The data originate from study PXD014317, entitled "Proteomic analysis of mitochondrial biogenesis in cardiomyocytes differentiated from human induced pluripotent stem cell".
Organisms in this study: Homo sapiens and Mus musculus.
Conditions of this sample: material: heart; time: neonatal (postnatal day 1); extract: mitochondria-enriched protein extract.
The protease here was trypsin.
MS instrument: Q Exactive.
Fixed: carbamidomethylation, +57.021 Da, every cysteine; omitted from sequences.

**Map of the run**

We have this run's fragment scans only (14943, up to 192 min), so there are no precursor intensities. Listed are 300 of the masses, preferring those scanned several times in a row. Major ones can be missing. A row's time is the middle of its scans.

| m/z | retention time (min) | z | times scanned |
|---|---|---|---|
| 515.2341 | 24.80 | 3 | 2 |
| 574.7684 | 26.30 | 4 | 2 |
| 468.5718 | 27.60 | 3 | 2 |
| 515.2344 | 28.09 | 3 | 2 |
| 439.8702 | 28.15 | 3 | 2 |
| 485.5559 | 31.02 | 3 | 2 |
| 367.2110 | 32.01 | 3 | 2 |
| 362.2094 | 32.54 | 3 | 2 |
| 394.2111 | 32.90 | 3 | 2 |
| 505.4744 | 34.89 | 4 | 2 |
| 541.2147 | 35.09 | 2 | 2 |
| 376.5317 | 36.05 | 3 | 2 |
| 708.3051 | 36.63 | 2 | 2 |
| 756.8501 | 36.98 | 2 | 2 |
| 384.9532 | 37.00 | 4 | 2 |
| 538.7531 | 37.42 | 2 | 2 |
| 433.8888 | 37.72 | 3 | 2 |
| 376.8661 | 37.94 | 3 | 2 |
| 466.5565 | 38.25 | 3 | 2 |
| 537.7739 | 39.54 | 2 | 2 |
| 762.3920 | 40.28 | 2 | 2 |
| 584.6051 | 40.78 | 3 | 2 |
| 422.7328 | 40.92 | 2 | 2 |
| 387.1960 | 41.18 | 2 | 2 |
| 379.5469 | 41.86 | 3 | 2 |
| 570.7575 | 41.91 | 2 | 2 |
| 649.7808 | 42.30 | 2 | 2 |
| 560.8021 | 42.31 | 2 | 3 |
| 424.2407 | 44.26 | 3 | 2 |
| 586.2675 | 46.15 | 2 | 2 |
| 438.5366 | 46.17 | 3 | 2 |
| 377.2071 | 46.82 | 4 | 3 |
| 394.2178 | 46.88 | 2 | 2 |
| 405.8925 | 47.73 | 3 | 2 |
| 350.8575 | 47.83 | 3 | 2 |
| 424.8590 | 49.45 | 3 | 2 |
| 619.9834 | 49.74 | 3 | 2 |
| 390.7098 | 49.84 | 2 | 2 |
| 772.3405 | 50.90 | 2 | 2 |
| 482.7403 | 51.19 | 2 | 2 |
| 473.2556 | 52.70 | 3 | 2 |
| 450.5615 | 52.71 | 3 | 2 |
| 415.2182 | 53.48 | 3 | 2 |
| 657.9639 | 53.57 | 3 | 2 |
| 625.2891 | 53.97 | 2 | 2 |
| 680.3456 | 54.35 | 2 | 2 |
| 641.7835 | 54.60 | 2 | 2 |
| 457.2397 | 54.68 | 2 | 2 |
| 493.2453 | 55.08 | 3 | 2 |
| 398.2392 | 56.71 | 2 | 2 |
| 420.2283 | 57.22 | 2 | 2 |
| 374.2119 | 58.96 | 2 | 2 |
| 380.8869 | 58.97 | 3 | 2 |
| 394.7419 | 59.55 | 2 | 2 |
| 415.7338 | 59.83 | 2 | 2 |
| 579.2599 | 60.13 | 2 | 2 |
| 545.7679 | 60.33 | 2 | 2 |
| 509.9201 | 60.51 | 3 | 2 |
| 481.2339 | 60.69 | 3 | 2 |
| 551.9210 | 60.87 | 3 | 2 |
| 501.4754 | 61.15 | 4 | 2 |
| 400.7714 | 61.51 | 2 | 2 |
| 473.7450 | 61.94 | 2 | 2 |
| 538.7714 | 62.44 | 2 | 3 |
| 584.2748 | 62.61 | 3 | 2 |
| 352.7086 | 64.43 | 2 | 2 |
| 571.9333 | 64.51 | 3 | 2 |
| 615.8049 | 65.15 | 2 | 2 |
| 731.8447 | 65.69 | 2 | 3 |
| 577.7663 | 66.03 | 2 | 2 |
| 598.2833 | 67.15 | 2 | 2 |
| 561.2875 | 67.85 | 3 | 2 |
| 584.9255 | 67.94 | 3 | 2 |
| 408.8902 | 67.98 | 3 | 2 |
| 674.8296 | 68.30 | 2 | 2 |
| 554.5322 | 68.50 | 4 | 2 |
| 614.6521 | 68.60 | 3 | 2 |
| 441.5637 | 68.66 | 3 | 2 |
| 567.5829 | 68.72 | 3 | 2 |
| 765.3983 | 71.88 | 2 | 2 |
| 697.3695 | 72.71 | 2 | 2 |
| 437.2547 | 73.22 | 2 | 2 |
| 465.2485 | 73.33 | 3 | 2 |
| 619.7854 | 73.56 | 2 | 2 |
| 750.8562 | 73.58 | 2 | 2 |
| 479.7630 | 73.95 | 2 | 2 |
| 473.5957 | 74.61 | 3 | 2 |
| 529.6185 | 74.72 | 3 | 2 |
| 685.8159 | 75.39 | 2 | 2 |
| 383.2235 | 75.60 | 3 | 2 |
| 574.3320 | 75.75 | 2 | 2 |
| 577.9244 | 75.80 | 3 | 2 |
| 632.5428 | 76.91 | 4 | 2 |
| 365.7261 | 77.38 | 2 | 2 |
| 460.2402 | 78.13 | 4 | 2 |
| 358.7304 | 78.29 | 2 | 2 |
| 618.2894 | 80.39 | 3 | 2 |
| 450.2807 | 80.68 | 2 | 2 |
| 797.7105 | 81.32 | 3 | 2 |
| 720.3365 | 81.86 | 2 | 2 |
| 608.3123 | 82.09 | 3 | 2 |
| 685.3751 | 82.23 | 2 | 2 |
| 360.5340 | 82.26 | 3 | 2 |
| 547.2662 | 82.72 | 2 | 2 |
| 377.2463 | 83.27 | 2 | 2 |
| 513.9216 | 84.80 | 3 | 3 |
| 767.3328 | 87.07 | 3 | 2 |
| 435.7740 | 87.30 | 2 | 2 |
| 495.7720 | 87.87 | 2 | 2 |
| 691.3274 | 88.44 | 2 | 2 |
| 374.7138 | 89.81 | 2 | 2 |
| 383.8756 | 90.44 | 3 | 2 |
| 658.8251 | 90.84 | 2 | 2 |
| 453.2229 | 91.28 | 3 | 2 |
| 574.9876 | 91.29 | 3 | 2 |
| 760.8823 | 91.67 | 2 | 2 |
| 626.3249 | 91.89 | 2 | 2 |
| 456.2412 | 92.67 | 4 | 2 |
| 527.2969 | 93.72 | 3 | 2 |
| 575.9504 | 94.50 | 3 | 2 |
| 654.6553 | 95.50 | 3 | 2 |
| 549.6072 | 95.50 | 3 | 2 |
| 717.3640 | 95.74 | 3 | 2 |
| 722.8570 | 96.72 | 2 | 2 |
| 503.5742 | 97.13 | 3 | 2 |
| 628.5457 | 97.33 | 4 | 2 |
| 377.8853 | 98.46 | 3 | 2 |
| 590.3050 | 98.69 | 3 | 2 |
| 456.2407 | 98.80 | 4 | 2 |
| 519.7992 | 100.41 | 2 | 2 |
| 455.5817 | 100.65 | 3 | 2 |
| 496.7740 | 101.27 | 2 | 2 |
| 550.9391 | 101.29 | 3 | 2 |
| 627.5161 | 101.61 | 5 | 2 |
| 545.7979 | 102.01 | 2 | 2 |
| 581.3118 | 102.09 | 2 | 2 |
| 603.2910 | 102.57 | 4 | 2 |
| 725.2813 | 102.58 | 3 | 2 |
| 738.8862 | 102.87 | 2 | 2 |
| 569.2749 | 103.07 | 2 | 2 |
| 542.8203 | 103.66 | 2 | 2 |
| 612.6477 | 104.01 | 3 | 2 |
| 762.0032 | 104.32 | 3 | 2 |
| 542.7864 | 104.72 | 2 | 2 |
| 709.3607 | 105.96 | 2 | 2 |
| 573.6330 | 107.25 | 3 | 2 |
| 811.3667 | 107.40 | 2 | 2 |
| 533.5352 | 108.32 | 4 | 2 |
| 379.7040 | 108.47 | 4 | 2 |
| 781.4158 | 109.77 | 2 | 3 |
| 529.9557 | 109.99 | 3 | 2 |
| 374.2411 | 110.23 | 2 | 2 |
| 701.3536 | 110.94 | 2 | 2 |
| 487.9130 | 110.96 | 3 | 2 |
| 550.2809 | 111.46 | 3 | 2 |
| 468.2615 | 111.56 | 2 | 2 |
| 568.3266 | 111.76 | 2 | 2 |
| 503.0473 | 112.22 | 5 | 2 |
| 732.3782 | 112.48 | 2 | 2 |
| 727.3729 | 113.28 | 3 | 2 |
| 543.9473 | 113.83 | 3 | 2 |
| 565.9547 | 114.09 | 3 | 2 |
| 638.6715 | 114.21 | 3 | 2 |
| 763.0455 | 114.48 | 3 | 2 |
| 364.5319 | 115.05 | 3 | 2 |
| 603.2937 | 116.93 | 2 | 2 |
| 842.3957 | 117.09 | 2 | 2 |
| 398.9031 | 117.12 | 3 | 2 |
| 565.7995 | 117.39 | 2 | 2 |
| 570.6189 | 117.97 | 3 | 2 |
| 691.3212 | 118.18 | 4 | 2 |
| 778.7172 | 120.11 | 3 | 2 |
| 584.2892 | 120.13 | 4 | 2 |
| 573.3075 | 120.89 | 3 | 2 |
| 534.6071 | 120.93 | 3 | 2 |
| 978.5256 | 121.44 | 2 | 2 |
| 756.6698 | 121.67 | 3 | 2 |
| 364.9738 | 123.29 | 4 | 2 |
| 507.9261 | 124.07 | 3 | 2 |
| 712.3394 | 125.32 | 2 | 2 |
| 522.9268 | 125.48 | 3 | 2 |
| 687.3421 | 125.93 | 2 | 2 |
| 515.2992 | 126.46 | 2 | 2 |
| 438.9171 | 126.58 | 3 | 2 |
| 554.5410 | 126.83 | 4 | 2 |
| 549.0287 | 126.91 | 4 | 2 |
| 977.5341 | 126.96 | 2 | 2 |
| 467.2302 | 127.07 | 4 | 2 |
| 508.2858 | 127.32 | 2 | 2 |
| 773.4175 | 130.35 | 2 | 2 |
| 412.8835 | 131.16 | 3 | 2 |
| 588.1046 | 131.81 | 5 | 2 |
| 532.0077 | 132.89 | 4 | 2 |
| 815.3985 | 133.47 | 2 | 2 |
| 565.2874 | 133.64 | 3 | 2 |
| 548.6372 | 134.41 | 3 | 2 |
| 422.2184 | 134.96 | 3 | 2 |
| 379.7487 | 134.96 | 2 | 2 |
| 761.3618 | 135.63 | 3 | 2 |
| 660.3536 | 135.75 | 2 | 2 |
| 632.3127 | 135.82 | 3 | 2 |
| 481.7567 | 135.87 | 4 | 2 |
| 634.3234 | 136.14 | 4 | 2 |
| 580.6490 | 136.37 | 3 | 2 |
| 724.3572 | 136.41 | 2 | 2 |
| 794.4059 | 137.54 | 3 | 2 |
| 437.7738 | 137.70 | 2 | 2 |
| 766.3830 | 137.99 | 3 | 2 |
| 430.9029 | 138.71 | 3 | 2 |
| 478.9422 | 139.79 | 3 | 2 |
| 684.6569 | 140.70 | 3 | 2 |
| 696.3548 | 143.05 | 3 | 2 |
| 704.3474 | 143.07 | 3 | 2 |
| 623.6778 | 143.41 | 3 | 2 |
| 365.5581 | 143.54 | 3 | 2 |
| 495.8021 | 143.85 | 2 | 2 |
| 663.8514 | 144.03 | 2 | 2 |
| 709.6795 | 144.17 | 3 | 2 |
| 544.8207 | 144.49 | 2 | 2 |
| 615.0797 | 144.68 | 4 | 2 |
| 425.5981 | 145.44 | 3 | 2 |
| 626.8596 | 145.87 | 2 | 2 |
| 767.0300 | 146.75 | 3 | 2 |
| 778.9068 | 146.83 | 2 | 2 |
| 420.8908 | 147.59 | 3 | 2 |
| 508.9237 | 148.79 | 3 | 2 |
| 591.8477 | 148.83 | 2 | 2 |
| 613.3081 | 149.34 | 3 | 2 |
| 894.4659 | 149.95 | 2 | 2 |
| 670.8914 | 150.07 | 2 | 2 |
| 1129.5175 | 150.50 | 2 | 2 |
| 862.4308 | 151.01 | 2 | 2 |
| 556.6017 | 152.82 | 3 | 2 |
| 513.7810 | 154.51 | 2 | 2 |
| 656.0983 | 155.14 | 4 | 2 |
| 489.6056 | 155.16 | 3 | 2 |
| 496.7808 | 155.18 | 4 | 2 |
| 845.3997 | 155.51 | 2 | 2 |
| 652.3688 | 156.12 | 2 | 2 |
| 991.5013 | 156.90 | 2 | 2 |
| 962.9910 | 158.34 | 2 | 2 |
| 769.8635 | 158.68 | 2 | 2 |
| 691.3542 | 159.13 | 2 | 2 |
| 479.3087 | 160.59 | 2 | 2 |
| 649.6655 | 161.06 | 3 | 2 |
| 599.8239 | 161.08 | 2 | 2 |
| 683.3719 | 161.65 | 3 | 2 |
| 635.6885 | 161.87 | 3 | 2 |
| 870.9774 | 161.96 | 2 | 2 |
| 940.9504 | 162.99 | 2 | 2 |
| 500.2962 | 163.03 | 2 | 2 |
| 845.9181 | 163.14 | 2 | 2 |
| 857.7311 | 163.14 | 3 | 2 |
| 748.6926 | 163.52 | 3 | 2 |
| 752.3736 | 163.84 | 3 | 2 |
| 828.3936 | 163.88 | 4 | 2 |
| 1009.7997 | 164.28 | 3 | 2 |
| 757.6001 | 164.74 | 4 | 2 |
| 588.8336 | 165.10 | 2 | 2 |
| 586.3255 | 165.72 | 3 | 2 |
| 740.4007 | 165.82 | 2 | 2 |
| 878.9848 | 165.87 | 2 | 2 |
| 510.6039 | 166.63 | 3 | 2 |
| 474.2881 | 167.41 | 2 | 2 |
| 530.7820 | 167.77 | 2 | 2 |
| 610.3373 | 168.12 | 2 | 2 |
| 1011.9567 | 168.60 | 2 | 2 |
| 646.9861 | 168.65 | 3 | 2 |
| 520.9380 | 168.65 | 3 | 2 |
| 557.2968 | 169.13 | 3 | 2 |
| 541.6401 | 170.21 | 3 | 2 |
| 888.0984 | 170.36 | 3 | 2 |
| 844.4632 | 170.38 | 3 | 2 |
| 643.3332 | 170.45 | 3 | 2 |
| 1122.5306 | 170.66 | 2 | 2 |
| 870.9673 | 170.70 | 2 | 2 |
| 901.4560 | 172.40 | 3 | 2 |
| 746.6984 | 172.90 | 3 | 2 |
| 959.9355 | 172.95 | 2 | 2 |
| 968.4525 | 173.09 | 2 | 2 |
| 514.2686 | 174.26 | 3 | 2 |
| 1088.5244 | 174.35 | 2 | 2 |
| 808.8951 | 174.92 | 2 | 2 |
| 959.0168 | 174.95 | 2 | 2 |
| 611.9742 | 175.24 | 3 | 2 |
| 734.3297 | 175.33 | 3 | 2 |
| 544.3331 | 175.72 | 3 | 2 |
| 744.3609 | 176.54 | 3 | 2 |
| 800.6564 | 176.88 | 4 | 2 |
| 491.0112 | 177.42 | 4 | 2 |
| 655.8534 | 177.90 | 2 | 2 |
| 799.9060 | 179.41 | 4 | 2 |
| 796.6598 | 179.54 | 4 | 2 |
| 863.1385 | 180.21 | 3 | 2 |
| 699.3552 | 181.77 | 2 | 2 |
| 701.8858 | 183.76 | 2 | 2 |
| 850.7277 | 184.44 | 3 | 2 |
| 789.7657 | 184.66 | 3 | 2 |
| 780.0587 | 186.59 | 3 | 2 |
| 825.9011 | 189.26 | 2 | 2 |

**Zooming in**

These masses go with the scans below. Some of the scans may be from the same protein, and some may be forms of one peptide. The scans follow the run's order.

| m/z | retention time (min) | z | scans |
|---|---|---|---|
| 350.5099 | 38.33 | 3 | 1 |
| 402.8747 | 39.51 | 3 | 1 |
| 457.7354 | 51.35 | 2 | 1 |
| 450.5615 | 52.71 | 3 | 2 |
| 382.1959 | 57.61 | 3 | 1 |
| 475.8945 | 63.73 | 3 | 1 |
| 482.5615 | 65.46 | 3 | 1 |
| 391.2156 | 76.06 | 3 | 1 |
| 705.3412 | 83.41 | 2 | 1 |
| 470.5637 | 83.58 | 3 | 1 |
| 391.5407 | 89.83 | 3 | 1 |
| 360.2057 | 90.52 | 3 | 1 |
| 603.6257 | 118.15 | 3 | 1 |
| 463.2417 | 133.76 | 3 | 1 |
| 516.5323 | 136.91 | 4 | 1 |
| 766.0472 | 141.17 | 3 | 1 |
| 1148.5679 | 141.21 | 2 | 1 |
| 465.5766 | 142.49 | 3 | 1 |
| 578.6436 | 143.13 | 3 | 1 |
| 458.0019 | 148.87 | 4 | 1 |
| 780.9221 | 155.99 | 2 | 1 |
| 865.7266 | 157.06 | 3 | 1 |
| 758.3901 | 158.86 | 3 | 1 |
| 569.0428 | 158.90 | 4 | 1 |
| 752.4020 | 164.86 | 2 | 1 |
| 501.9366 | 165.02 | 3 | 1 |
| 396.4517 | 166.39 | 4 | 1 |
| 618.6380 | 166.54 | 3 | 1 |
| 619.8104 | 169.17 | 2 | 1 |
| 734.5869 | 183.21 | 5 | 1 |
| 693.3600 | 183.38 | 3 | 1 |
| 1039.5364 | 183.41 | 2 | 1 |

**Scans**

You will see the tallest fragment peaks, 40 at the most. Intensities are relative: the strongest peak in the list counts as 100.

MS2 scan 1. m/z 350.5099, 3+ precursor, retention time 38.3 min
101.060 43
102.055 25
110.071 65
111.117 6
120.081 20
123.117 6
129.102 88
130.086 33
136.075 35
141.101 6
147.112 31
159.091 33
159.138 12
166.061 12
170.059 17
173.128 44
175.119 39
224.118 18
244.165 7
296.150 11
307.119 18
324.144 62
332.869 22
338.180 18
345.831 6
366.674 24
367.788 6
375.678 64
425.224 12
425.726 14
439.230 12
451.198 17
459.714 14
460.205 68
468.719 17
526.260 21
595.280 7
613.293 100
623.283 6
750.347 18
Matched peaks:
  613.29 y5
  460.21 y7-17^2
  110.07 Imm-H
  375.68 y6^2
  324.14 internal-WH
  175.12 y1
  136.08 Imm-Y
  159.09 Imm-W
  366.67 y6-18^2
  526.26 y4
  750.35 y6
  338.18 y2
  468.72 y7^2
  459.71 y7-18^2
  439.23 y3
  296.15 internal-WH-28
  595.28 y5-18
Leading candidate: IWHSSTYR [99%]
From: Coatomer subunit beta' (Copb2, O55029)

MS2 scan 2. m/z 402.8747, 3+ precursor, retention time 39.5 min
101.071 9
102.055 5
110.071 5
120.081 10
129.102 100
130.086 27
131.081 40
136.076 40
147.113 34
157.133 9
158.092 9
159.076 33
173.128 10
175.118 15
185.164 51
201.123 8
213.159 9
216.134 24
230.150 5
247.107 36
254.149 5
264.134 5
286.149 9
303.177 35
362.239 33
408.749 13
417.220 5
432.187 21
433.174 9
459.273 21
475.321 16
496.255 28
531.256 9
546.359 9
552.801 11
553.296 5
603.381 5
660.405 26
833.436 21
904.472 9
Matched peaks:
  129.10 y1-18
  147.11 y1
  496.26 y9^2
  130.09 y1-17
  120.08 Imm-F
  101.07 Imm-Q
  904.47 y8
  553.30 y10^2
Leading candidate: TNSQFLSGPQK [90%]
From: U3 small nucleolar RNA-associated protein 25 homolog (Utp25, Q8BTT6)
Probable co-eluting peptide: QYTGVNAISKK [z=3] - y3 362.24, y4 475.32, y5 546.36, y6 660.41

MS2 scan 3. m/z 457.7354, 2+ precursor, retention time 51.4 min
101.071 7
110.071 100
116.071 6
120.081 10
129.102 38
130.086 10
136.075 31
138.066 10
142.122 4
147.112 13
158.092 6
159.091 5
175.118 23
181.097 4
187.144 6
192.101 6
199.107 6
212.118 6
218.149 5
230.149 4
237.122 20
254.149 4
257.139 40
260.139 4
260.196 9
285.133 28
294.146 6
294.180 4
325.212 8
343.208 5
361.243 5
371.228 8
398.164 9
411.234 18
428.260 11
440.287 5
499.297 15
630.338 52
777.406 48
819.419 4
Matched peaks:
  110.07 Imm-H
  630.34 y6
  777.41 y7
  257.14 a2
  285.13 b2
  175.12 y1
  411.23 y4-17
  499.30 y5
  428.26 y4
  120.08 Imm-F
  398.16 b3-18
  158.09 y1-17
  254.15 internal-PGV
Leading candidate: HFMAPGVR [99%]
From: Acyl-coenzyme A thioesterase 5 (Acot5, Q6Q2Z6) (or a close relative)

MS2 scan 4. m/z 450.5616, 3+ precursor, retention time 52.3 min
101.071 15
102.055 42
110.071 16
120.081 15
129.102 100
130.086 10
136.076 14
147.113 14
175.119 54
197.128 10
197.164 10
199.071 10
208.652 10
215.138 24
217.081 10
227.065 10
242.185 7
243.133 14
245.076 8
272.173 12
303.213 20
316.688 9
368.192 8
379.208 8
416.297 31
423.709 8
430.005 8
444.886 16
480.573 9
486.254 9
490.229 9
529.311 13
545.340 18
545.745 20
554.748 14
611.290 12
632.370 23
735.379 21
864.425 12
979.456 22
Matched peaks:
  129.10 y1-18
  102.06 a1
  735.38 y6
  444.89 precursor-17^3
  101.07 Imm-Q
  120.08 Imm-F
  147.11 y1
  864.43 y7
  130.09 y1-17
  486.25 b4
  423.71 y7-18^2
  368.19 y6^2
Leading candidate: EKDIEQQFQGK [70%]; alternatively TLMGQCQDLRK [5%]
From: Ubiquitin carboxyl-terminal hydrolase 40 (USP40, Q9NVE5, Homo sapiens), if the peptide is right

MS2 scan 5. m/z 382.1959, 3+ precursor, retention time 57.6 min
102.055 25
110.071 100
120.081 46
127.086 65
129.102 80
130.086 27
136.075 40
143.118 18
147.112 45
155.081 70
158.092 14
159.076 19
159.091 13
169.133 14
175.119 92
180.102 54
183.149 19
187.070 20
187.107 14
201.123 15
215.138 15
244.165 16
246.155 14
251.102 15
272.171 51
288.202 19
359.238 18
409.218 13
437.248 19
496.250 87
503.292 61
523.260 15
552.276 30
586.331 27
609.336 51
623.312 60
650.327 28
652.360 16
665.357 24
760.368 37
Matched peaks:
  110.07 Imm-H
  175.12 y1
  623.31 y5
  136.08 Imm-Y
  760.37 y6
  552.28 y4
  437.25 y3
  523.26 y9^2
  187.11 a2
  158.09 y1-17
Leading candidate: VDAVHADVYR [99%]
From: Condensin complex subunit 2 (Ncaph, Q8C156)

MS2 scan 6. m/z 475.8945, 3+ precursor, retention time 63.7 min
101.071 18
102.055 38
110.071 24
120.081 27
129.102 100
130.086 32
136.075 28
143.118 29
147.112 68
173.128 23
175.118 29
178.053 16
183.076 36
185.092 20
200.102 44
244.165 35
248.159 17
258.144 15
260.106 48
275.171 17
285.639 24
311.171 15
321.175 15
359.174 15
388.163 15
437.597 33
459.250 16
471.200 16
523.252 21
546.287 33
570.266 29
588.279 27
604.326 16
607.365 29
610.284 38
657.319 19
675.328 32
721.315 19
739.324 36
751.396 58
Matched peaks:
  129.10 y1-18
  147.11 y1
  260.11 b2
  610.28 y6
  102.06 Imm-E
  739.32 y7
  546.29 y6-64
  675.33 y7-64
  130.09 y1-17
  570.27 b5-18
  588.28 b5
  523.25 y5
  721.32 y7-18
  101.07 Imm-Q
  248.16 y2
  359.17 b3
  388.16 internal-CVQ
Leading candidate: VCVQTVESGAM[+15.9949]TK [99%]
From: Isocitrate dehydrogenase [NADP], mitochondrial (Idh2, P54071)

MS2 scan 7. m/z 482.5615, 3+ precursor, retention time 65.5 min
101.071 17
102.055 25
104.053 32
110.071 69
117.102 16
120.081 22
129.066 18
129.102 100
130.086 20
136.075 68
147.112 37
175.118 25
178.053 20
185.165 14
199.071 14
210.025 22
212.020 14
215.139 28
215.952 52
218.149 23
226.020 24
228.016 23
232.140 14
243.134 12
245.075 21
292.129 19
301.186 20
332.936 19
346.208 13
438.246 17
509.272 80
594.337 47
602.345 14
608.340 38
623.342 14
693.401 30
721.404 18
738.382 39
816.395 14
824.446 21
Matched peaks:
  129.10 y1-18
  110.07 Imm-H
  594.34 y6
  147.11 y1
  104.05 Imm-M
  693.40 y7
  824.45 y8
  301.19 y3
  130.09 y1-17
  129.07 b2
  438.25 y4
  101.07 a2
Leading candidate: AGTNMM[+15.9949]MVGVHGPK [55%]; alternatively AGTNM[+15.9949]MMVGVHGPK [40%]
From: Filamin-C (Flnc, Q8VHX6)

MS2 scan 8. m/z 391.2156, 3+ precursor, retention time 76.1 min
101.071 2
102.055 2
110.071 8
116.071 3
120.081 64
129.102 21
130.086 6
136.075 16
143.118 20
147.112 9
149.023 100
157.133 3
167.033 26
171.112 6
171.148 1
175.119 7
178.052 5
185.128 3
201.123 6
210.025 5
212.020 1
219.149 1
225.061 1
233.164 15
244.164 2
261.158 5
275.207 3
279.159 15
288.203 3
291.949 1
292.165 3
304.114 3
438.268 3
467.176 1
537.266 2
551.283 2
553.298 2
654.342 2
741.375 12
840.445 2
Matched peaks:
  120.08 Imm-F
  129.10 y1-18
  136.08 Imm-Y
  233.16 a2
  741.38 y6
  147.11 y1
  130.09 y1-17
  261.16 b2
  438.27 y3
  275.21 y2
  304.11 internal-STD
  840.45 y7
  654.34 y5
  553.30 y4
  467.18 internal-STDY
Leading candidate: FLAVSTDYKK [99%]
From: NADH dehydrogenase [ubiquinone] 1 alpha subcomplex subunit 4-like 2 (Ndufa4l2, Q4FZG9)

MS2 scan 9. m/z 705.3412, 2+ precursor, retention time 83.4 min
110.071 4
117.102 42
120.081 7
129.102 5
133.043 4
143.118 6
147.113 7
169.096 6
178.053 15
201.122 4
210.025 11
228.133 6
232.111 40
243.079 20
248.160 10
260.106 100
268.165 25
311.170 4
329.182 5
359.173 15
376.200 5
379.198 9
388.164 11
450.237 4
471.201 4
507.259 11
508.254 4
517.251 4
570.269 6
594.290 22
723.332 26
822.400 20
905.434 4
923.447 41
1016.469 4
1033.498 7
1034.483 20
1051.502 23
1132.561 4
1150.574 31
Against scan 6, this peptide measures about 15.99 Da lighter. Recurring here: scan 6's b2, b3, y1 and y2. Shifted by that mass: scan 6's y5 to 507.26, y6 to 594.29, y7 to 723.33.
Matched peaks:
  260.11 b2
  923.45 y9
  232.11 a2
  1150.57 y11
  723.33 y7
  1051.50 y10
  594.29 y6
  822.40 y8
  1034.48 y10-17
  359.17 b3
  388.16 internal-CVQ
  507.26 y5
  248.16 y2
  379.20 y3
  147.11 y1
  1033.50 y10-18
  228.13 internal-VQ
  570.27 b5-18
  129.10 y1-18
  329.18 internal-VQT
  450.24 y4
  133.04 Imm-C(cam)
  311.17 internal-VQT-18
  1132.56 y11-18
  905.43 y9-18
  517.25 y10-18^2
  201.12 internal-TV
Leading candidate: VCVQTVESGAMTK [99%]
From: Isocitrate dehydrogenase [NADP], mitochondrial (Idh2, P54071)

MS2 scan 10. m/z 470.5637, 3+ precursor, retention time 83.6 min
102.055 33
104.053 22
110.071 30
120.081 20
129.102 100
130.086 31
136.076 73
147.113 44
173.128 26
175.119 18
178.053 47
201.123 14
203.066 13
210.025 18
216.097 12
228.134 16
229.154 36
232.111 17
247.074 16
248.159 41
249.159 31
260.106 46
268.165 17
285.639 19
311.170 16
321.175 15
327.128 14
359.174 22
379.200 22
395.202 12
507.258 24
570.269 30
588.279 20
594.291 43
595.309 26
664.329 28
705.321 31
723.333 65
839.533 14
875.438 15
Same neutral mass as scan 9, at another charge and at about the same time. The peaks in common include scan 9's b2, b3, y1, y2, y3, y5, y6 and y7.
Matched peaks:
  129.10 y1-18
  723.33 y7
  260.11 b2
  147.11 y1
  594.29 y6
  248.16 y2
  102.06 Imm-E
  130.09 y1-17
  705.32 y7-18
  570.27 b5-18
  173.13 internal-TV-28
  507.26 y5
  104.05 Imm-M
  379.20 y3
  359.17 b3
  588.28 b5
  232.11 a2
  228.13 internal-VQ
  201.12 internal-TV
  216.10 internal-SGA
Leading candidate: VCVQTVESGAMTK [99%]
From: Isocitrate dehydrogenase [NADP], mitochondrial (Idh2, P54071)

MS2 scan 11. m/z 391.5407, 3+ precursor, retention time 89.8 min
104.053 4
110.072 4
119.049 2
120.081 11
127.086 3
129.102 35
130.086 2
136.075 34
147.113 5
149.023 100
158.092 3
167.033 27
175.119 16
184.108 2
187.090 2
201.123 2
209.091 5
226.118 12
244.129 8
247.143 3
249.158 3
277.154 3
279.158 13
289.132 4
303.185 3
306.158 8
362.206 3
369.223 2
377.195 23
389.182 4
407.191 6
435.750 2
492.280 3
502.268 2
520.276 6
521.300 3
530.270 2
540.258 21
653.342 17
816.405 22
Matched peaks:
  136.08 Imm-Y
  377.20 y3
  816.41 y6
  540.26 y4
  653.34 y5
  175.12 y1
  306.16 y2
  520.28 b4
  407.19 internal-DKY
  104.05 Imm-M
  289.13 y2-17
  492.28 a4
  158.09 y1-17
  530.27 y8^2
  502.27 b4-18
  201.12 a2
Leading candidate: IDKYLYAMR [99%]
From: Hexokinase-1 (HK1, P19367, Homo sapiens)

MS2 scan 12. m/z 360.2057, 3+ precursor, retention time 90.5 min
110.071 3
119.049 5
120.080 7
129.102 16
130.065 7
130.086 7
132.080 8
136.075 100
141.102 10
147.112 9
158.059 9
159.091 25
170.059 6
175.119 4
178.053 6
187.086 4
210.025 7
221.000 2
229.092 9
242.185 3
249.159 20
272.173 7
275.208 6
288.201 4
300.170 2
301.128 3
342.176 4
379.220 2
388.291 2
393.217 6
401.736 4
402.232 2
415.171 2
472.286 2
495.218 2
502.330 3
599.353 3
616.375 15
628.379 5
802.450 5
Matched peaks:
  136.08 Imm-Y
  159.09 Imm-W
  249.16 a2
  129.10 y1-18
  616.38 y5
  147.11 y1
  229.09 internal-NN
  272.17 internal-LW-28
  130.09 y1-17
  275.21 y2
  393.22 y6-17^2
  802.45 y6
  401.74 y6^2
  342.18 internal-NNI
  599.35 y5-17
  502.33 y4
  301.13 internal-WN
  242.19 internal-IK
  388.29 y3
  415.17 internal-WNN
  300.17 internal-LW
Leading candidate: YLWNNIKK [99%]
From: Calpain small subunit 1 (Capns1, O88456) (or a close relative)

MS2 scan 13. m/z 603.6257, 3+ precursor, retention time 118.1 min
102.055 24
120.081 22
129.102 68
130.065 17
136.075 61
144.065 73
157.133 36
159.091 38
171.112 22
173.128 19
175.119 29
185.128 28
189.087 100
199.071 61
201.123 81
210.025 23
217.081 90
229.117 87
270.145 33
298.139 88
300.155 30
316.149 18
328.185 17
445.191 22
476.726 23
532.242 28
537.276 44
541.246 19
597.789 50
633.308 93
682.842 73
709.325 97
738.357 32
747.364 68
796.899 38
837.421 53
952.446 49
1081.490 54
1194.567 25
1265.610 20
Matched peaks:
  189.09 a2
  709.33 y6
  633.31 y11^2
  217.08 b2
  298.14 b3-18
  229.12 internal-VE
  201.12 internal-TV
  682.84 y12^2
  747.36 y13^2
  199.07 b2-18
  1081.49 y9
  837.42 y7
  597.79 y10^2
  952.45 y8
  537.28 y4
  796.90 y14^2
  157.13 internal-AL-28
  738.36 y13-18^2
  300.16 internal-EVA
  175.12 y1
  185.13 internal-AL
  532.24 y9-18^2
  1194.57 y10
  102.06 Imm-E
  476.73 y8^2
  171.11 internal-VA
  120.08 Imm-F
  445.19 b4
  1265.61 y11
  541.25 y9^2
  173.13 internal-TV-28
  316.15 b3
  328.19 internal-VEV
Leading candidate: DTVEVALEDKGDNTFR [99%]
From: Filamin-C (Flnc, Q8VHX6)

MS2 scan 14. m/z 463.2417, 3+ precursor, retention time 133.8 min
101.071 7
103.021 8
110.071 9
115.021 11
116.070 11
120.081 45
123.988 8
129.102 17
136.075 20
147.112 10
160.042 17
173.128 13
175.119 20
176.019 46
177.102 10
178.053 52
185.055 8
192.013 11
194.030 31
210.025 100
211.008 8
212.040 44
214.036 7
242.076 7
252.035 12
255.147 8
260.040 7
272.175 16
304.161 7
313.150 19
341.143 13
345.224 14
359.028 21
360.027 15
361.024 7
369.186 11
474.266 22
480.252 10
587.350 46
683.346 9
Matched peaks:
  120.08 Imm-F
  175.12 y1
  272.18 a2
  480.25 y4
  683.35 b7
  101.07 Imm-Q
Leading candidate: WLPAGTGPQAFSR [90%]
From: Vasodilator-stimulated phosphoprotein (VASP, P50552, Homo sapiens)

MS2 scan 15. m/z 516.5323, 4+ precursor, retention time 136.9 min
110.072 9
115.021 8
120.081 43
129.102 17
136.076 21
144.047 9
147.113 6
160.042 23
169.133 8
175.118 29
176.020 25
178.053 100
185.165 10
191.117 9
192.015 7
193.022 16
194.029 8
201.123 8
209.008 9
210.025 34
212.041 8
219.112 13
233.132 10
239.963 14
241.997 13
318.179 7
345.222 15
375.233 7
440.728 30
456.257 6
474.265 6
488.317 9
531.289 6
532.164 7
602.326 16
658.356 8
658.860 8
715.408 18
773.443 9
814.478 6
Matched peaks:
  120.08 Imm-F
  175.12 y1
  136.08 Imm-Y
  233.13 a2
  773.44 y7
  488.32 y4
  110.07 Imm-H
  658.86 y11^2 iso1
  658.36 y11^2
  318.18 internal-GLF
  375.23 y3
Leading candidate: M[+15.9949]IGGLFIYNHKGEVLISR [90%]
From: AP-2 complex subunit mu (Ap2m1, P84091)

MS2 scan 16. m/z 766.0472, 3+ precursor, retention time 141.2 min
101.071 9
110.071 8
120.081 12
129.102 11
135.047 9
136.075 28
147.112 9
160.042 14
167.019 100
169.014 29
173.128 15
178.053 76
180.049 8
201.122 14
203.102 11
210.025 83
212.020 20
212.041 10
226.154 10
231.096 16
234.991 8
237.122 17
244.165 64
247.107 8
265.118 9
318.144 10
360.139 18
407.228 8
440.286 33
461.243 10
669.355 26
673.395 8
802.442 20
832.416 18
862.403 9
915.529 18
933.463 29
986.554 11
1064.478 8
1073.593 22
Matched peaks:
  244.17 y2
  440.29 y4
  933.46 y9
  136.08 Imm-Y
  669.36 y7
  832.42 y8
  237.12 a2
  129.10 y1-18
  226.15 y2-18
  318.14 b3-18
  265.12 b2
  101.07 Imm-Q
  147.11 y1
  862.40 b8
  247.11 b2-18
  1064.48 b10
Leading candidate: YTAVQQGNMAVTVTYGGDPVPK [90%]
From: Filamin-C (Flnc, Q8VHX6)

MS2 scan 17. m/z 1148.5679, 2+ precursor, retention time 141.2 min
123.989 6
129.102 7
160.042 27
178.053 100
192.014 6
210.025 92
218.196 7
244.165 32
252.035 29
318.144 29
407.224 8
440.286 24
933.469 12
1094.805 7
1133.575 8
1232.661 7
The same neutral mass as scan 16, in a different charge state and at about the same time. The peaks in common include that scan's y2, y4 and y9.
Matched peaks:
  244.17 y2
  318.14 b3-18
  440.29 y4
  933.47 y9
  1133.58 y11
  1232.66 y12
  129.10 y1-18
Leading candidate: YTAVQQGNMAVTVTYGGDPVPK [60%]
From: Filamin-C (Flnc, Q8VHX6), if the peptide is right

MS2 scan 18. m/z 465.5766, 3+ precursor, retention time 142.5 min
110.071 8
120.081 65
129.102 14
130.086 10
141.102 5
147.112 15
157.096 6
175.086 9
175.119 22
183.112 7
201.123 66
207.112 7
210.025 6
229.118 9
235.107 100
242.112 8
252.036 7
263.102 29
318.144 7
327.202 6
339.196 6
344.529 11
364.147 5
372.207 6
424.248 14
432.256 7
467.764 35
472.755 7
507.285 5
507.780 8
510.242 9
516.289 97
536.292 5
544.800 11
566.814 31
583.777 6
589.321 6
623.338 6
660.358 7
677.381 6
Matched peaks:
  235.11 a2
  516.29 y10^2
  120.08 Imm-F
  467.76 y9^2
  566.81 y11^2
  263.10 b2
  175.12 y1
  424.25 y8^2
  344.53 y10^3
  242.11 internal-PSG
  507.78 y10-17^2
  660.36 y6-17
  589.32 y5-17
  677.38 y6
  339.20 y6^2
  507.29 y10-18^2
  364.15 b3
Leading candidate: DFTPSGIAGAFRR [99%]
From: ATP synthase F(0) complex subunit f, mitochondrial (Atp5mf, P56135)

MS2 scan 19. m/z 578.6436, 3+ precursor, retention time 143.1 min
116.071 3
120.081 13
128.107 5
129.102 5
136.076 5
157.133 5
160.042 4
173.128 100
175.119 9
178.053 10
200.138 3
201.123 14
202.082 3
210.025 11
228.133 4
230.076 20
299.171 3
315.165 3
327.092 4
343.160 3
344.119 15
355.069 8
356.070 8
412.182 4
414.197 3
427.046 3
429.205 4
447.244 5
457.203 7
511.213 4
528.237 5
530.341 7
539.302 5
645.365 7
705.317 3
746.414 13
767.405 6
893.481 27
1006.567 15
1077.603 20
Matched peaks:
  173.13 a2
  893.48 y7
  1077.60 y9
  230.08 internal-ND
  1006.57 y8
  344.12 internal-NDN
  201.12 b2
  120.08 Imm-F
  746.41 y6
  175.12 y1
  645.37 y5
  530.34 y4
  457.20 internal-INDN
  767.41 y13^2
  539.30 y9^2
  447.24 y7^2
  228.13 internal-IN
  412.18 b4-18
  343.16 internal-IND
  200.14 internal-IN-28
  414.20 internal-DNIA
  315.17 b3
  299.17 internal-NIA
  202.08 internal-ND-28
Leading candidate: SINDNIAIFTDVQKR [99%]
From: Cytoskeleton-associated protein 4 (Ckap4, Q8BMK4)

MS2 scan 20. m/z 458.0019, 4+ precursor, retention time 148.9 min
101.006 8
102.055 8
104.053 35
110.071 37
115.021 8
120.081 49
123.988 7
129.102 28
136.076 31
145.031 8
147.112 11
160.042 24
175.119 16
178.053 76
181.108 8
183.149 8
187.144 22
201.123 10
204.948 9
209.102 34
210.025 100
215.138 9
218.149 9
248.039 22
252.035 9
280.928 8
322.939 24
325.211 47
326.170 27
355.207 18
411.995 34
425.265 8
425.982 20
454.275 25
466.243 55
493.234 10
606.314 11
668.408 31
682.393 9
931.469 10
Matched peaks:
  466.24 b8^2
  120.08 Imm-F
  110.07 Imm-H
  104.05 Imm-M
  209.10 b2
  668.41 y6
  129.10 y1-18
  326.17 internal-PLD
  454.28 y4
  355.21 y3
  147.11 y1
  606.31 b5
  931.47 b8
  201.12 y2-17
  493.23 b4
  218.15 y2
  181.11 a2
Leading candidate: AHFHLPLDMVTLVHAK [99%]
From: Nebulin-related-anchoring protein (Nrap, Q80XB4)

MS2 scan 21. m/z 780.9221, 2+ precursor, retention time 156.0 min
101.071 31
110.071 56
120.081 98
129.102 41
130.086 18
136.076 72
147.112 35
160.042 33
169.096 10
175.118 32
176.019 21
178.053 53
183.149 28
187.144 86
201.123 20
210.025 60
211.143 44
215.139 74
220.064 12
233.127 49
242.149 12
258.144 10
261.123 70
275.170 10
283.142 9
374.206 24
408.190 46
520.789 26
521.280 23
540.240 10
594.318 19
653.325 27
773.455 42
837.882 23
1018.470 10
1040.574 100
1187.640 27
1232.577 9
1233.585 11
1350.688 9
Matched peaks:
  1040.57 y9
  120.08 Imm-F
  136.08 Imm-Y
  408.19 internal-PYF
  211.14 b2
  129.10 y1-18
  147.11 y1
  101.07 Imm-Q
  183.15 a2
  1187.64 y10
  653.33 internal-PANQEI
  520.79 y9^2
  374.21 b3
  521.28 b4
  594.32 y10^2
  130.09 y1-17
  540.24 internal-PANQE
  258.14 y2-17
  275.17 y2
  1350.69 y11
Leading candidate: IPYFPANQEILQK [90%]
From: Adenylosuccinate synthetase isozyme 1 (Adss1, P28650)

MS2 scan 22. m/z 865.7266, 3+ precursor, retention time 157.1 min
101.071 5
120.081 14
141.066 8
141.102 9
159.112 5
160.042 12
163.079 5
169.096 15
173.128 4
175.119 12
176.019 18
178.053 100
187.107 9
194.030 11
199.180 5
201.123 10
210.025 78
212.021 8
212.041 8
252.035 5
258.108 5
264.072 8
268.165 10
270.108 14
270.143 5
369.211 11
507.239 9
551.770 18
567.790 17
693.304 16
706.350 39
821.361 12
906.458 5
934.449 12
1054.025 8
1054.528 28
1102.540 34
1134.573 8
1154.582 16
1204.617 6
Matched peaks:
  1102.54 y11
  551.77 y11^2
  693.30 y7
  120.08 Imm-F
  270.11 b3-18
  821.36 y8
  934.45 y9
  507.24 y5
  141.07 b2-18
  258.11 internal-ADA
  101.07 Imm-Q
Leading candidate: GTEFAESADAALQSDPALQDAGDTSK [60%]
From: Glycophorin-C (Gypc, Q78HU7), if the peptide is right

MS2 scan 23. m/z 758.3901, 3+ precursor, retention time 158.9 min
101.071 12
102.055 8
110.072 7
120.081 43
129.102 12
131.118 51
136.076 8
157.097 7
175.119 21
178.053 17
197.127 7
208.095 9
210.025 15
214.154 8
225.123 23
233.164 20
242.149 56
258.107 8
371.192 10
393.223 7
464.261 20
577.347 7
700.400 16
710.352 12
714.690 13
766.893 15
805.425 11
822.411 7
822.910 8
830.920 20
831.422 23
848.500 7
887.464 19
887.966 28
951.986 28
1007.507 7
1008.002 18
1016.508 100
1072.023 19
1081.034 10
Matched peaks:
  1016.51 y17^2
  242.15 b2
  120.08 Imm-F
  887.97 y15^2 iso1
  951.99 y16^2
  225.12 b2-17
  831.42 y14^2 iso1
  175.12 y1
  830.92 y14^2
  464.26 y4
  1072.02 y18-17^2
  887.46 y15^2
  1008.00 y17-17^2
  766.89 y13^2
  101.07 Imm-Q
  710.35 y12^2
  805.43 y7
  371.19 b3
  214.15 a2
  822.91 y14-17^2 iso1
  258.11 internal-QE
  102.06 Imm-E
  577.35 y5
  1007.51 y17-18^2
  822.41 y14-17^2
  393.22 y3
Leading candidate: LQEEIQLREEAENNLAAFR [99%]
From: Desmin (Des, P31001)

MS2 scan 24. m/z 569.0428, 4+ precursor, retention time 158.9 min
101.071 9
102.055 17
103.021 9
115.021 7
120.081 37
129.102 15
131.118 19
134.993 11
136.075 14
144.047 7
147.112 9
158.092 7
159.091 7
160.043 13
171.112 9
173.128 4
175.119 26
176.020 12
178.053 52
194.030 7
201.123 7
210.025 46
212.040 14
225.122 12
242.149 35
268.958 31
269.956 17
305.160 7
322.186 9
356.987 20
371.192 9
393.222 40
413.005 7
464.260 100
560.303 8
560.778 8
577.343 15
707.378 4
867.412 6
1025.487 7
Same neutral mass as scan 23, at another charge and at about the same time. The peaks in common include scan 23's b2, b3, y1, y3, y4 and y5.
Matched peaks:
  464.26 y4
  393.22 y3
  120.08 Imm-F
  242.15 b2
  175.12 y1
  102.06 Imm-E
  577.34 y5
  225.12 b2-17
  371.19 b3
  322.19 y2
  101.07 Imm-Q
  305.16 y2-17
  158.09 y1-17
Leading candidate: LQEEIQLREEAENNLAAFR [90%]
From: Desmin (Des, P31001)

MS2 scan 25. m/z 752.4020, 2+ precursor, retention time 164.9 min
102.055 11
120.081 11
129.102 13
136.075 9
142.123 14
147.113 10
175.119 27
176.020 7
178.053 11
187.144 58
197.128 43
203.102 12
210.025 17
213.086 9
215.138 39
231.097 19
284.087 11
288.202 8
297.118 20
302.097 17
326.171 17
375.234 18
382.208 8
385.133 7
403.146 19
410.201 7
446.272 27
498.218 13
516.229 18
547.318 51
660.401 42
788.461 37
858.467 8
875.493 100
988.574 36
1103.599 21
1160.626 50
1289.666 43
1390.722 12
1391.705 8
Matched peaks:
  875.49 y8
  187.14 a2
  547.32 y5
  1160.63 y11
  197.13 b2-18
  1289.67 y12
  660.40 y6
  215.14 b2
  788.46 y7
  988.57 y9
  446.27 y4
  175.12 y1
  1103.60 y10
  231.10 internal-TE
  403.15 internal-TEGD
  516.23 b5
  375.23 y3
  326.17 b3-18
  302.10 internal-EGD
  498.22 b5-18
  203.10 internal-TE-28
  1390.72 y13
  102.06 Imm-E
  284.09 internal-EGD-18
  213.09 internal-TE-18
  288.20 y2
  858.47 y8-17
Leading candidate: ITEGDLSQLTASIR [99%]
From: Filamin-C (Flnc, Q8VHX6)

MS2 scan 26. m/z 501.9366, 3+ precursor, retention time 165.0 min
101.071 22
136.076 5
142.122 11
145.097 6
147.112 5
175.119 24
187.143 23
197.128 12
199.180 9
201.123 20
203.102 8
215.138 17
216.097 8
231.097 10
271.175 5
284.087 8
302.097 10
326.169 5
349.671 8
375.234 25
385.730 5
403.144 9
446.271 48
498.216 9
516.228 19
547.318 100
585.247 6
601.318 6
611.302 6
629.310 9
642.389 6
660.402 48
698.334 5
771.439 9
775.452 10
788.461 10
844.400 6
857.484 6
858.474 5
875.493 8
The same neutral mass as scan 25, at another charge and at about the same time. Recurring here: scan 25's b5, y1, y3, y4, y5, y6, y7 and y8.
Matched peaks:
  547.32 y5
  446.27 y4
  660.40 y6
  375.23 y3
  175.12 y1
  187.14 a2
  101.07 Imm-Q
  201.12 internal-LS
  516.23 b5
  215.14 b2
  197.13 b2-18
  788.46 y7
  302.10 internal-EGD
  231.10 internal-TE
  498.22 b5-18
  771.44 y7-17
  403.14 internal-TEGD
  629.31 b6
  216.10 internal-SQ
  284.09 internal-EGD-18
  203.10 internal-TE-28
  875.49 y8
  857.48 y8-18
  611.30 b6-18
  844.40 b8
  642.39 y6-18
  601.32 a6
  698.33 b7-18
  385.73 y7-18^2
  271.18 y2-17
  326.17 b3-18
Leading candidate: ITEGDLSQLTASIR [99%]
From: Filamin-C (Flnc, Q8VHX6)

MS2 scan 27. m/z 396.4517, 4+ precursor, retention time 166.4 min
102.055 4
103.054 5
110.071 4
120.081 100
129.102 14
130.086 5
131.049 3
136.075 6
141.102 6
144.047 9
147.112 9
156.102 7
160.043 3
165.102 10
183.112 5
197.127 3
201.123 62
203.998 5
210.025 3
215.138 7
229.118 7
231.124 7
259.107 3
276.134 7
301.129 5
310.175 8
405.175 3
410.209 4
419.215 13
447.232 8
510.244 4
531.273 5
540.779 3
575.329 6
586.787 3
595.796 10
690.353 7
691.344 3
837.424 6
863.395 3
Matched peaks:
  120.08 Imm-F
  201.12 a2
  129.10 y1-18
  419.22 y6^2
  595.80 y9-17^2
  147.11 y1
  447.23 y3
  310.18 y2
  229.12 b2
  690.35 y5
  276.13 internal-FQ
  575.33 y4
  136.08 Imm-Y
  837.42 y6
  531.27 y8-18^2
  301.13 internal-HY
  130.09 y1-17
  110.07 Imm-H
  102.06 Imm-E
  410.21 y6-18^2
  405.18 internal-FQE
Leading candidate: DIFQEIFDKHYK [99%]
From: Isocitrate dehydrogenase [NADP], mitochondrial (Idh2, P54071)

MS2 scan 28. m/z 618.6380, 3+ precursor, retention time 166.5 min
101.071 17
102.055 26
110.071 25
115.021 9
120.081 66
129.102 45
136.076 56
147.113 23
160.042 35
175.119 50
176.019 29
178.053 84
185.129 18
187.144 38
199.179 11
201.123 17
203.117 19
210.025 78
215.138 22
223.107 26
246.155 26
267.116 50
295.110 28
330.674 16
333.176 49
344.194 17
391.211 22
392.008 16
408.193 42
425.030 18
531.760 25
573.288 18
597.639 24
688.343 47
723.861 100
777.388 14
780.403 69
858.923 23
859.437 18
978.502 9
Matched peaks:
  723.86 y13^2
  780.40 y14^2
  120.08 Imm-F
  267.12 a2
  175.12 y1
  688.34 y12^2
  408.19 b3
  295.11 b2
  102.06 Imm-E
  531.76 y9^2
  344.19 b3-64
  330.67 y5^2
Leading candidate: M[+15.9949]FLAALESSLDREAER [90%]
From: Tripartite motif-containing protein 72 (Trim72, Q1XH17)

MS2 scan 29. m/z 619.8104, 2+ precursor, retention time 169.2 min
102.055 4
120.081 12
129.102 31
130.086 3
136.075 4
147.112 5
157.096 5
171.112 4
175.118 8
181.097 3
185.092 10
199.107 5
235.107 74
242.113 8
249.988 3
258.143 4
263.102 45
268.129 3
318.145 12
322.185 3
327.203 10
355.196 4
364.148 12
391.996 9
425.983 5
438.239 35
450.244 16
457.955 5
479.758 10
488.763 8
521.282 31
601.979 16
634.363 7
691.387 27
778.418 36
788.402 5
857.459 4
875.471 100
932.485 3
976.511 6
Compared with scan 18, this peptide measures about 156.10 Da lighter. Shared peaks include that scan's b2, b3 and y1. Moved by the same mass, divided by the ion's charge: scan 18's y6 to 521.28 (y5 here), y10^2 to 438.24 (y9^2 here), y11^2 to 488.76 (y10^2 here).
Matched peaks:
  875.47 y9
  235.11 a2
  263.10 b2
  778.42 y8
  438.24 y9^2
  521.28 y5
  691.39 y7
  450.24 y4
  364.15 b3
  120.08 Imm-F
  479.76 y10-18^2
  185.09 internal-PS
  242.11 internal-PSG
  175.12 y1
  488.76 y10^2
  634.36 y6
  976.51 y10
  157.10 internal-PS-28
  199.11 internal-TP
  355.20 internal-PSGI
  857.46 y9-18
  258.14 internal-SGI
  171.11 internal-GI
  322.19 y2
  181.10 internal-TP-18
Leading candidate: DFTPSGIAGAFR [99%]
From: ATP synthase F(0) complex subunit f, mitochondrial (Atp5mf, P56135)

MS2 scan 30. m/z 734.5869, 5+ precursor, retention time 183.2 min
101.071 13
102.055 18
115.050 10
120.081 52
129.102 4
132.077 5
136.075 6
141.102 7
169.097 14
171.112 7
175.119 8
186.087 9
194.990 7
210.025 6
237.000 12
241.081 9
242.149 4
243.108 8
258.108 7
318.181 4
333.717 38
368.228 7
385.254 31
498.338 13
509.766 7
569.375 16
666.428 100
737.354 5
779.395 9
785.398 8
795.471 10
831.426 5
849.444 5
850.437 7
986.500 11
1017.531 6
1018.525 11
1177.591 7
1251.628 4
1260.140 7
Matched peaks:
  666.43 y6
  120.08 Imm-F
  333.72 y6^2
  385.25 y3
  102.06 Imm-E
  569.38 y5
  169.10 internal-PA
  101.07 Imm-Q
  498.34 y4
  986.50 b17^2
  795.47 y7
  115.05 internal-GG
  186.09 internal-GQ
  175.12 y1
  243.11 internal-GGQ
  141.10 internal-PA-28
  171.11 b2
  1177.59 b21-18^2
  258.11 internal-QE
  1260.14 b22^2
  368.23 y3-17
  136.08 Imm-Y
  318.18 b3
  1251.63 b22-17^2
Leading candidate: LGFYGLHESDLDKVFHLPTTTFIGGQEPALPLR [90%]
From: 2-oxoglutarate dehydrogenase complex component E1 (Ogdh, Q60597)

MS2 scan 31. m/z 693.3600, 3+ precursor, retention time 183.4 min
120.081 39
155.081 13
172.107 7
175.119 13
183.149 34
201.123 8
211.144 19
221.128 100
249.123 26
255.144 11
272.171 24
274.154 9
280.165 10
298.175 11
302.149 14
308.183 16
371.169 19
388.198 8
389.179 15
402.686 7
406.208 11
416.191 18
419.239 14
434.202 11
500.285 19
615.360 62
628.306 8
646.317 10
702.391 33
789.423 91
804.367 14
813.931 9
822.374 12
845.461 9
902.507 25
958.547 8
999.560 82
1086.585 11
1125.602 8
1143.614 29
Matched peaks:
  221.13 a2
  789.42 y7
  999.56 y9
  615.36 y5
  120.08 Imm-F
  183.15 internal-PL-28
  702.39 y6
  1143.61 y11
  249.12 b2
  902.51 y8
  272.17 y2
  500.29 y9^2
  211.14 internal-PL
  416.19 b5-18
  308.18 y5^2
  389.18 internal-PGFS
  302.15 internal-PGF
  419.24 y3
  804.37 b9-18
  155.08 internal-PG
  175.12 y1
  822.37 b9
  298.18 internal-SPL
  1086.59 y10
  406.21 a5
  434.20 b5
  255.14 y2-17
  280.17 internal-SPL-18
  813.93 y16-18^2
  201.12 internal-SL
  1125.60 y11-18
Leading candidate: TFGGAPGFSLGSPLSSPVFPR [99%]
From: Desmin (Des, P31001)

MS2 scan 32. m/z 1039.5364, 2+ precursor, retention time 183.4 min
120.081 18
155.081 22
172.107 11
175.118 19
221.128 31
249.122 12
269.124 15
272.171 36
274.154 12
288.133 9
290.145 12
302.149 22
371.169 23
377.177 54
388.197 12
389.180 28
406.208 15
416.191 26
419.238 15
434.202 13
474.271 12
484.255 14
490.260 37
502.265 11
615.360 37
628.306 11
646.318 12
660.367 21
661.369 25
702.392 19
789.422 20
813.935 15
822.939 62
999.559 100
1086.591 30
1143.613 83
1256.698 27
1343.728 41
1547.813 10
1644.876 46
Same neutral mass as scan 31, in a different charge state and at about the same time. Shared peaks include scan 31's y2, y3, y5, y6, y7, y9, y10 and y11.
Matched peaks:
  999.56 y9
  1143.61 y11
  822.94 y16^2
  1644.88 y16
  1343.73 y13
  615.36 y5
  272.17 y2
  221.13 a2
  1086.59 y10
  389.18 internal-PGFS
  1256.70 y12
  416.19 b5-18
  155.08 internal-PG
  302.15 internal-PGF
  789.42 y7
  175.12 y1
  702.39 y6
  120.08 Imm-F
  813.94 y16-18^2
  419.24 y3
  406.21 a5
  434.20 b5
  249.12 b2
  502.27 internal-PGFSL
  1547.81 y15
  288.13 b3-18
Leading candidate: TFGGAPGFSLGSPLSSPVFPR [99%]
From: Desmin (Des, P31001)

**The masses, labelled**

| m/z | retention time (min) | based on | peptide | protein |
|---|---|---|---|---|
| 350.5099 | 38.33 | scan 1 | IWHSSTYR | Copb2 |
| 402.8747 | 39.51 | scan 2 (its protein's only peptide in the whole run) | TNSQFLSGPQK | Utp25 (rests on one peptide) |
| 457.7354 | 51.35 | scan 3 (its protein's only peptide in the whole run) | HFMAPGVR | Acot5 (or a close relative) (rests on one peptide) |
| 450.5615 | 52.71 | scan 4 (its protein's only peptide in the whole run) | EKDIEQQFQGK (uncertain) | USP40, if the peptide is right (rests on one peptide) |
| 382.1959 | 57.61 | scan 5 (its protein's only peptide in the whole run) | VDAVHADVYR | Ncaph (rests on one peptide) |
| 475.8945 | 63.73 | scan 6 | VCVQTVESGAM[+15.9949]TK | Idh2 |
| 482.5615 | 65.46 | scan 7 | AGTNMM[+15.9949]MVGVHGPK (site uncertain) | Flnc |
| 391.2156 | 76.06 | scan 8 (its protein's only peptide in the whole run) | FLAVSTDYKK | Ndufa4l2 (rests on one peptide) |
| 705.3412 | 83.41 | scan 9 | VCVQTVESGAMTK | Idh2 |
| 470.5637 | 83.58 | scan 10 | VCVQTVESGAMTK | Idh2 |
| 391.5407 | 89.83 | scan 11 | IDKYLYAMR | HK1 |
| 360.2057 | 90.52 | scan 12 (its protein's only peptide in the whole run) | YLWNNIKK | Capns1 (or a close relative) (rests on one peptide) |
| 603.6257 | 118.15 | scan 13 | DTVEVALEDKGDNTFR | Flnc |
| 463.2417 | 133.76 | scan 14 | WLPAGTGPQAFSR | VASP |
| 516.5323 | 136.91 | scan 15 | M[+15.9949]IGGLFIYNHKGEVLISR | Ap2m1 |
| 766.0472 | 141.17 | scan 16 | YTAVQQGNMAVTVTYGGDPVPK | Flnc |
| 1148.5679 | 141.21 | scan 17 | YTAVQQGNMAVTVTYGGDPVPK (uncertain) | Flnc, if the peptide is right |
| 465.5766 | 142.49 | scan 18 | DFTPSGIAGAFRR | Atp5mf |
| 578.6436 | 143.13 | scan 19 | SINDNIAIFTDVQKR | Ckap4 |
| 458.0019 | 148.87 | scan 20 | AHFHLPLDMVTLVHAK | Nrap |
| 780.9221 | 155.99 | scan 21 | IPYFPANQEILQK | Adss1 |
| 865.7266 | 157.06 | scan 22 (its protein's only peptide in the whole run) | GTEFAESADAALQSDPALQDAGDTSK (uncertain) | Gypc, if the peptide is right (rests on one peptide) |
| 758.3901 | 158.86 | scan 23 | LQEEIQLREEAENNLAAFR | Des |
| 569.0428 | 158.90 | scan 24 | LQEEIQLREEAENNLAAFR | Des |
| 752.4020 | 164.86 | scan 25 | ITEGDLSQLTASIR | Flnc |
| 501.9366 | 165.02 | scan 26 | ITEGDLSQLTASIR | Flnc |
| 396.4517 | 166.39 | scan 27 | DIFQEIFDKHYK | Idh2 |
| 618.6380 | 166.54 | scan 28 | M[+15.9949]FLAALESSLDREAER | Trim72 |
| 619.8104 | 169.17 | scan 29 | DFTPSGIAGAFR | Atp5mf |
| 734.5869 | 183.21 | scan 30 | LGFYGLHESDLDKVFHLPTTTFIGGQEPALPLR | Ogdh |
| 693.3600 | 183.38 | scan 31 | TFGGAPGFSLGSPLSSPVFPR | Des |
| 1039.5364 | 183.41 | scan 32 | TFGGAPGFSLGSPLSSPVFPR | Des |

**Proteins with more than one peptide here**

- Scans 6, 9, 10 and 27: 2 peptides of Isocitrate dehydrogenase [NADP], mitochondrial (Idh2, P54071). These scans cover residues 264-275 and 401-413 of its 452 residues.
- Scans 7, 13, 16, 25 and 26: 4 peptides of Filamin-C (Flnc, Q8VHX6). These scans cover residues 423-438, 933-954, 1970-1983 and 2664-2677 of its 2726 residues. Scan 17 may belong here too.
- Scans 18 and 29: 2 peptides of ATP synthase F(0) complex subunit f, mitochondrial (Atp5mf, P56135). These scans cover residues 28-40 of its 88 residues.
- Scans 23, 24, 31 and 32: 2 peptides of Desmin (Des, P31001). These scans cover residues 17-37 and 193-211 of its 469 residues.